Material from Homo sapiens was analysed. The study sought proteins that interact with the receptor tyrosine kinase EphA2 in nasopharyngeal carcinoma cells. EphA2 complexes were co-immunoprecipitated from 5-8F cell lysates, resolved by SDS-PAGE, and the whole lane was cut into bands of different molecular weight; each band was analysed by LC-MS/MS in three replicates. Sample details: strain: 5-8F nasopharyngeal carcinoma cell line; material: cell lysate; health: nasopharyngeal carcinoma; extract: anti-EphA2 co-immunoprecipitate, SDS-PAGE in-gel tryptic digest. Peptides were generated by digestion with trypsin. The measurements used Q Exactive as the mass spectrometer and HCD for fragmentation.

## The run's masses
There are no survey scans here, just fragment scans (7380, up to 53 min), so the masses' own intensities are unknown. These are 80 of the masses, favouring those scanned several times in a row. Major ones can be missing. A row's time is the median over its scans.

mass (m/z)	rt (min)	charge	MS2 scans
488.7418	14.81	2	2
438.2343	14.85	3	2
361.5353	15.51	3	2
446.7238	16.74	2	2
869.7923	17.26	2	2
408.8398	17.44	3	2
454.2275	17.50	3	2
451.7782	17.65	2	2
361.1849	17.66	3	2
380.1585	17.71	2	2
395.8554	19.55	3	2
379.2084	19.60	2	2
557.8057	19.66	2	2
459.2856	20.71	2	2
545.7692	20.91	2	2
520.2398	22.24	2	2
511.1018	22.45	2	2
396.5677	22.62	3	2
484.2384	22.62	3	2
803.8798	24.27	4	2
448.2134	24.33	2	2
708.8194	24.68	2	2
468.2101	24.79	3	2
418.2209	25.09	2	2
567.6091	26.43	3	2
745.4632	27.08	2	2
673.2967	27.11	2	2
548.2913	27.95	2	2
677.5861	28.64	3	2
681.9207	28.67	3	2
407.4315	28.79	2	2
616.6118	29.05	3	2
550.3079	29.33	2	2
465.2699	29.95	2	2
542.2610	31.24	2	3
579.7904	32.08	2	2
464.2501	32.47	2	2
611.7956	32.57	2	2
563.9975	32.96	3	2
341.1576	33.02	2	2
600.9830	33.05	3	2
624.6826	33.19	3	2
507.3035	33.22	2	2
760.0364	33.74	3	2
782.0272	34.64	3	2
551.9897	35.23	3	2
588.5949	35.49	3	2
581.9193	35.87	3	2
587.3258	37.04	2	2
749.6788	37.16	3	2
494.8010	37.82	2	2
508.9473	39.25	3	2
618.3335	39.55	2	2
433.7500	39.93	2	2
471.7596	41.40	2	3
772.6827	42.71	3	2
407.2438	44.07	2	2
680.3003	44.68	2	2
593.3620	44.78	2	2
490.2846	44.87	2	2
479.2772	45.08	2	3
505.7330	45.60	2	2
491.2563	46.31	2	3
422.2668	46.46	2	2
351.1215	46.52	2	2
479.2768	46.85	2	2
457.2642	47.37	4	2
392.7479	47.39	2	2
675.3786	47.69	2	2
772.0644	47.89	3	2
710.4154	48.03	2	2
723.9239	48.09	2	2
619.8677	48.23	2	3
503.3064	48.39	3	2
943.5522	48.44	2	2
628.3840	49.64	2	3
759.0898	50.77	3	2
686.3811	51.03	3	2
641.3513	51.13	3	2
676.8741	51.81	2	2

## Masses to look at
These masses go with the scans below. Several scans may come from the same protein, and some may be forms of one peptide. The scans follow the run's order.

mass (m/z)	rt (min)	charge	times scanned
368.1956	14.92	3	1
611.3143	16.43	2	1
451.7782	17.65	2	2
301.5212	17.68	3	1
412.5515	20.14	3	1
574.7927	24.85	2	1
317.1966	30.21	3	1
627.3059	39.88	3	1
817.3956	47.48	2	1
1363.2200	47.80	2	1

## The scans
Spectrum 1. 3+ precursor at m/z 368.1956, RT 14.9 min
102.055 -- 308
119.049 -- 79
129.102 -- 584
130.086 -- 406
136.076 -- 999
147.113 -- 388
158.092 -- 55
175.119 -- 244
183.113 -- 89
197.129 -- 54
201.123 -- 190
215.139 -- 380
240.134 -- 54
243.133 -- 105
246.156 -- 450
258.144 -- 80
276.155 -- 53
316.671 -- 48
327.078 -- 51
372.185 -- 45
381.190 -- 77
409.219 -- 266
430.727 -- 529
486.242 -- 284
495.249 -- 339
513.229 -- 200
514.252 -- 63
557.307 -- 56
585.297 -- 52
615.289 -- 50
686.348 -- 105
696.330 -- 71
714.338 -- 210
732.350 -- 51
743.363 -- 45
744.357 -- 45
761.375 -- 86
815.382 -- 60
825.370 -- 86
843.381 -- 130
Peptide: LEVEREAEK (confidence 99%)
From: Leucine-rich repeat-containing protein 59 (LRRC59, Q96AG4)
Peaks accounted for: 129.10: y1-H2O | 430.73: y7(2+) | 130.09: y1-NH3 | 147.11: y1 | 215.14: a2 | 495.25: y8(2+) | 102.06: imm E | 486.24: y8-H2O(2+) | 243.13: b2 | 761.38: y6 | 258.14: y2-H2O | 381.19: y6(2+) | 276.16: y2 | 316.67: y5(2+) | 372.19: y6-H2O(2+) | 744.36: y6-NH3 | 743.36: y6-H2O

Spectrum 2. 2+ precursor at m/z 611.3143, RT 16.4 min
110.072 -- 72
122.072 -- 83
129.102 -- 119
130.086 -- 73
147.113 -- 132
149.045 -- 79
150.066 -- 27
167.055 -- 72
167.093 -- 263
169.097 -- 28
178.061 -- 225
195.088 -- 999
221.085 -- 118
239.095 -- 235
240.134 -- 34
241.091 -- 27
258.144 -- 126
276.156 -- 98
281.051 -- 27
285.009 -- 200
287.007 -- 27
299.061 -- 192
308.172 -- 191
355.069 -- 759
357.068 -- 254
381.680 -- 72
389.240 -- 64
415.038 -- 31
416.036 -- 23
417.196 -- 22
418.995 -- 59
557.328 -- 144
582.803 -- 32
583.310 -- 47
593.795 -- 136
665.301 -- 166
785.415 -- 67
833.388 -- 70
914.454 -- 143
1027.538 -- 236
Peptide: GHLENNPALEK (confidence 99%)
From: Large ribosomal subunit protein uL10 (RPLP0, P05388) (or a close relative)
Peaks accounted for: 195.09: b2 | 167.09: a2 | 1027.54: y9 | 308.17: b3 | 665.30: b6 | 557.33: y5 | 914.45: y8 | 147.11: y1 | 258.14: y2-H2O | 129.10: y1-H2O | 276.16: y2 | 130.09: y1-NH3 | 381.68: b7(2+) | 110.07: imm H | 833.39: b8 | 785.42: y7 | 389.24: y3 | 582.80: y10(2+) | 169.10: int PA | 417.20: b8(2+)

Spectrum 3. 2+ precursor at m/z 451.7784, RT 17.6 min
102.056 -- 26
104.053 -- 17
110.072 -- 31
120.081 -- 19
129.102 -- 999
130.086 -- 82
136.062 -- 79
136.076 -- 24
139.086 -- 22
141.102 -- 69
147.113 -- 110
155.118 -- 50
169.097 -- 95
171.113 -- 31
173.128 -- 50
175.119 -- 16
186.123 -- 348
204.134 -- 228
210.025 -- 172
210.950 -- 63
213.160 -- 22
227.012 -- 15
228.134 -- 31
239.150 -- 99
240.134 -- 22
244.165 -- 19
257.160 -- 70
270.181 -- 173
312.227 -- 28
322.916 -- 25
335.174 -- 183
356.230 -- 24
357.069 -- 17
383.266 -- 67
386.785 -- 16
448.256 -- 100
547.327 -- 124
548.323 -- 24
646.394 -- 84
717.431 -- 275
Peptide: GKAVVLMGK (confidence 99%)
From: Large ribosomal subunit protein uL10 (RPLP0, P05388)
Peaks accounted for: 129.10: y1-H2O | 186.12: b2 | 717.43: y7 | 204.13: y2 | 335.17: y3 | 270.18: int AVV | 547.33: y5 | 147.11: y1 | 448.26: y4 | 239.15: b3-H2O | 169.10: b2-NH3 | 646.39: y6 | 130.09: y1-NH3 | 257.16: b3 | 383.27: int AVVL | 171.11: int AV | 312.23: int VVL | 356.23: b4 | 240.13: b3-NH3 | 213.16: int VL | 104.05: imm M

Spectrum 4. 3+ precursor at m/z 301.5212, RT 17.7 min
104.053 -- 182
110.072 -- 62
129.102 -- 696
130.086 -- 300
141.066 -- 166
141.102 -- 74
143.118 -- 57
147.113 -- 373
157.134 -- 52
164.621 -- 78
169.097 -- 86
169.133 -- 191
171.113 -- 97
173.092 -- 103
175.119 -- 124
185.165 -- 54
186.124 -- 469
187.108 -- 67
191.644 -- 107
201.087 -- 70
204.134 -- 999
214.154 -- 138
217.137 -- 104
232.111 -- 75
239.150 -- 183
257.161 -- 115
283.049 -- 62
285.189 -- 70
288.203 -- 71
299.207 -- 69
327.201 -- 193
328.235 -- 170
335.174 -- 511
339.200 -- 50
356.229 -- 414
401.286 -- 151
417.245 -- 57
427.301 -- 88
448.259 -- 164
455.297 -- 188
The same neutral mass as scan 3, in a different charge state and at about the same time. Shared peaks include that scan's b2, b3, b4, y1, y2, y3 and y4.
Peptide: GKAVVLMGK (confidence 99%)
From: Large ribosomal subunit protein uL10 (RPLP0, P05388)
Peaks accounted for: 204.13: y2 | 129.10: y1-H2O | 335.17: y3 | 186.12: b2 | 356.23: b4 | 147.11: y1 | 130.09: y1-NH3 | 455.30: b5 | 239.15: b3-H2O | 104.05: imm M | 328.24: a4 | 448.26: y4 | 257.16: b3 | 171.11: int AV | 427.30: a5 | 169.10: b2-NH3 | 299.21: int KAV | 187.11: y2-NH3 | 143.12: int AV-CO | 339.20: b4-NH3

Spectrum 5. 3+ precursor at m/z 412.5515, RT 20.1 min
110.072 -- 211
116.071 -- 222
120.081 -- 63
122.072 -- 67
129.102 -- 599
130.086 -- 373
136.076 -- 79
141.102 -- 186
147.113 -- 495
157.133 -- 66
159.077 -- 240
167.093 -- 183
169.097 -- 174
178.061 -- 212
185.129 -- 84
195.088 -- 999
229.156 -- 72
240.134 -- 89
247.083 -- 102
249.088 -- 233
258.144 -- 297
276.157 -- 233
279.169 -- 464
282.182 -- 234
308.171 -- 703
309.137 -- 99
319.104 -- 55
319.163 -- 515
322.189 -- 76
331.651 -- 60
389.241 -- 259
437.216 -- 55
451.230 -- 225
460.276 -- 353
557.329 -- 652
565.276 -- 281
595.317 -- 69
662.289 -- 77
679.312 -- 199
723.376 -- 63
Relative to scan 2, the neutral mass is about 14.02 Da heavier. The peaks in common include that scan's b2, b3, y1, y2, y3 and y5. Moved by the same mass: that scan's b6 to 679.31.
Peptide: GHLE(me)NNPALEK (confidence 85%); alternatively something else (confidence 15%)
From: Large ribosomal subunit protein uL10 (RPLP0, P05388) (or a close relative)
Peaks accounted for: 195.09: b2 | 308.17: b3 | 557.33: y5 | 129.10: y1-H2O | 147.11: y1 | 279.17: y5(2+) | 130.09: y1-NH3 | 460.28: y4 | 258.14: y2-H2O | 565.28: b5 | 389.24: y3 | 282.18: int PAL | 276.16: y2 | 451.23: b4 | 110.07: imm H | 679.31: b6 | 141.10: int PA-CO | 167.09: a2 | 169.10: int PA | 185.13: int AL | 662.29: b6-NH3 | 157.13: int AL-CO | 331.65: b6-NH3(2+)

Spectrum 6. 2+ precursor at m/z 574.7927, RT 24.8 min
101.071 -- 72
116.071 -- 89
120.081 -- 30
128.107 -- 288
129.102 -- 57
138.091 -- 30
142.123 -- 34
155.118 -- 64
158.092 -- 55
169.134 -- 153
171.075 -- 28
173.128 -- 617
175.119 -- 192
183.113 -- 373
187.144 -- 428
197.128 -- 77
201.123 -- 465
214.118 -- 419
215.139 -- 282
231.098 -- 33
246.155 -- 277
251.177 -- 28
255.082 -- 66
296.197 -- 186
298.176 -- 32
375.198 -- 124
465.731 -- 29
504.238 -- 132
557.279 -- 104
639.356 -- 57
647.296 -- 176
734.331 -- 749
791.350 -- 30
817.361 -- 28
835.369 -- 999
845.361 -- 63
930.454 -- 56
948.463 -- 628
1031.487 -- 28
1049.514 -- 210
Peptide: VTLTSE(me)EEAR (confidence 90%)
From: L-lactate dehydrogenase A chain (LDHA, P00338)
Peaks accounted for: 835.37: y7 | 734.33: y6 | 948.46: y8 | 173.13: a2 | 201.12: b2 | 187.14: int TL-CO | 183.11: b2-H2O | 215.14: int TL | 246.16: y2 | 1049.51: y9 | 175.12: y1 | 296.20: b3-H2O | 647.30: y5 | 504.24: y4 | 375.20: y3 | 197.13: int TL-H2O | 930.45: y8-H2O | 158.09: y1-NH3 | 231.10: int SE(me) | 465.73: y8-H2O(2+) | 817.36: y7-H2O

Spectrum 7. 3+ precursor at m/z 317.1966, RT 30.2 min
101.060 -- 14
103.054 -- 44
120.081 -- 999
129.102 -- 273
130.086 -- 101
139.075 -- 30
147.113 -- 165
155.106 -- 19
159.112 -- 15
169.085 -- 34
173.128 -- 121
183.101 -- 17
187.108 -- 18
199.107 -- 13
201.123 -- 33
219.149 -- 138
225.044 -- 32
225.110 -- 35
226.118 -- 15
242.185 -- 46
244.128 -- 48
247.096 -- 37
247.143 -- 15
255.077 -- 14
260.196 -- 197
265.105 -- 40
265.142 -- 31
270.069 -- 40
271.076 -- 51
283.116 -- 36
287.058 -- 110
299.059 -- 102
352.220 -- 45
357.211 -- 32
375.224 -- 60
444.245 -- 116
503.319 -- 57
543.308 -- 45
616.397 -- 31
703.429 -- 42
Peptide: FVSLKDIK (confidence 99%)
From: Ribosome production factor 2 homolog (RPF2, Q9H7B2)
Peaks accounted for: 120.08: imm F | 129.10: y1-H2O | 260.20: y2 | 147.11: y1 | 219.15: a2 | 173.13: int SL-CO | 444.25: int SLKD | 130.09: y1-NH3 | 375.22: y3 | 503.32: y4 | 244.13: int KD | 242.19: y2-H2O | 352.22: y6(2+) | 703.43: y6 | 201.12: int SL | 357.21: y3-H2O | 616.40: y5 | 187.11: int VS | 159.11: int VS-CO | 247.14: b2

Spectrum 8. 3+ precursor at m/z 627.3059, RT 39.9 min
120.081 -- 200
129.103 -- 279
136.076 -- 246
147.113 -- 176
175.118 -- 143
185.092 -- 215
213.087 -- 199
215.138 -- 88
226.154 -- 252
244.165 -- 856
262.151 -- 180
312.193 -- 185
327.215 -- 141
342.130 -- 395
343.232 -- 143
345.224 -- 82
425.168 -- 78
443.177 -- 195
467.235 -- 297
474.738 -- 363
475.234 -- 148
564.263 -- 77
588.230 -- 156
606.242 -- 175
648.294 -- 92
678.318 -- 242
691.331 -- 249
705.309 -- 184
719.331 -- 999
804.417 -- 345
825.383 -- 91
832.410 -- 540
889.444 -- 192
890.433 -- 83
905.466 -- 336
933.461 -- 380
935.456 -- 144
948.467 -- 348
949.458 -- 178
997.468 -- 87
Peptide: KPSDLC(cam)TINAKENDFK (confidence 50%); alternatively something else (confidence 50%)
From: X-ray radiation resistance-associated protein 1 (XRRA1, Q6P2D8), if the peptide is right
Peaks accounted for: 129.10: y1-H2O | 226.15: b2 | 120.08: imm F | 262.15: b5-H2O(2+) | 147.11: y1

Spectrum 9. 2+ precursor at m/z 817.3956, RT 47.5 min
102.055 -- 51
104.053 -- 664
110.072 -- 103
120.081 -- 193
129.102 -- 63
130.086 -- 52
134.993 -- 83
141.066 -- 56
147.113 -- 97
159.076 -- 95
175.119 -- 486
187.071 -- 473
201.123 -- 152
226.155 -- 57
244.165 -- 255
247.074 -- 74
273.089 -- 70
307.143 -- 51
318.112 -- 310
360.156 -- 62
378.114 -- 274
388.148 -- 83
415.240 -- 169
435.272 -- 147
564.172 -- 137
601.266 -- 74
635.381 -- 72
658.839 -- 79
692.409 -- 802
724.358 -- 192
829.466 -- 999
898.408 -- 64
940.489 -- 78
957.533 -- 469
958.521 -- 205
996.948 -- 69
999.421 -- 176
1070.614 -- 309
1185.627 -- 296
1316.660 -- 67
Peptide: GEMMDLQHGSLFLR (confidence 99%)
From: L-lactate dehydrogenase A chain (LDHA, P00338)
Peaks accounted for: 829.47: y7 | 692.41: y6 | 104.05: imm M | 175.12: y1 | 187.07: b2 | 957.53: y8 | 318.11: b3 | 1070.61: y9 | 1185.63: y10 | 378.11: int MMD | 120.08: imm F | 724.36: y12(2+) | 999.42: b9 | 415.24: y7(2+) | 201.12: int SL | 435.27: y3 | 564.17: b5 | 110.07: imm H | 159.08: a2 | 658.84: y11(2+) | 940.49: y8-NH3 | 247.07: int MD | 635.38: y5 | 1316.66: y11 | 360.16: int MDL | 102.06: imm E

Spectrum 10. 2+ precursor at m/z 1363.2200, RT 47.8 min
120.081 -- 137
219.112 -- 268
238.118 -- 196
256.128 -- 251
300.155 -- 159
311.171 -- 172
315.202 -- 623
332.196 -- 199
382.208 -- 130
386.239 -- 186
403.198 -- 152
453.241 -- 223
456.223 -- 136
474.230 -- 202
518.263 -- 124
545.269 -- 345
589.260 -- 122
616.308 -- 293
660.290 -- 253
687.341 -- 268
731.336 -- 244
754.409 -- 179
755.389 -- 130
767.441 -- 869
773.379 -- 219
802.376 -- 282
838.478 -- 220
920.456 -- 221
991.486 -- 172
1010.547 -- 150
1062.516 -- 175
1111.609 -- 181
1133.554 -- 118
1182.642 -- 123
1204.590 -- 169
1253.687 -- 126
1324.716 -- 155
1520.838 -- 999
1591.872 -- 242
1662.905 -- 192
Peptide: FLADPSAFVAAAPVAADTTAAPAAAAAPAK (confidence 60%); alternatively something else (confidence 40%)
From: Putative ribosomal protein uL10-like (RPLP0P6, Q8NHW5), if the peptide is right
Peaks accounted for: 767.44: y9 | 315.20: y3 | 256.13: int PSA | 838.48: y10 | 332.20: b3 | 238.12: int PSA-H2O | 386.24: y4 | 1111.61: y13 | 311.17: int AAAP | 300.16: int LAD | 403.20: int PSAF | 120.08: imm F | 382.21: int PAAAA

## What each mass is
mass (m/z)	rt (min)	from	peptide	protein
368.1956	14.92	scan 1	LEVEREAEK	LRRC59
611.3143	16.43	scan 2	GHLENNPALEK	RPLP0 (or a close relative)
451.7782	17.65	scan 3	GKAVVLMGK	RPLP0
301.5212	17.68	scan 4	GKAVVLMGK	RPLP0
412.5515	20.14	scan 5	GHLE(me)NNPALEK	RPLP0 (or a close relative)
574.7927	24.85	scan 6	VTLTSE(me)EEAR	LDHA
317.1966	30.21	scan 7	FVSLKDIK	RPF2
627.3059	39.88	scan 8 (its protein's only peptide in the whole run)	KPSDLC(cam)TINAKENDFK (uncertain)	XRRA1, if the peptide is right (rests on one peptide)
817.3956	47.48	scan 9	GEMMDLQHGSLFLR	LDHA
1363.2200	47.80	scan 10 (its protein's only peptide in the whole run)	FLADPSAFVAAAPVAADTTAAPAAAAAPAK (uncertain)	RPLP0P6, if the peptide is right (rests on one peptide)

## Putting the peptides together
- Scans 2, 3, 4 and 5: 2 peptides of Large ribosomal subunit protein uL10 (RPLP0, P05388). These scans cover residues 49-57 and 67-77 of its 317 residues. 1 of the peptides could also come from a close relative.
- Scans 6 and 9: 2 peptides of L-lactate dehydrogenase A chain (LDHA, P00338). These scans cover residues 60-73 and 306-315 of its 332 residues.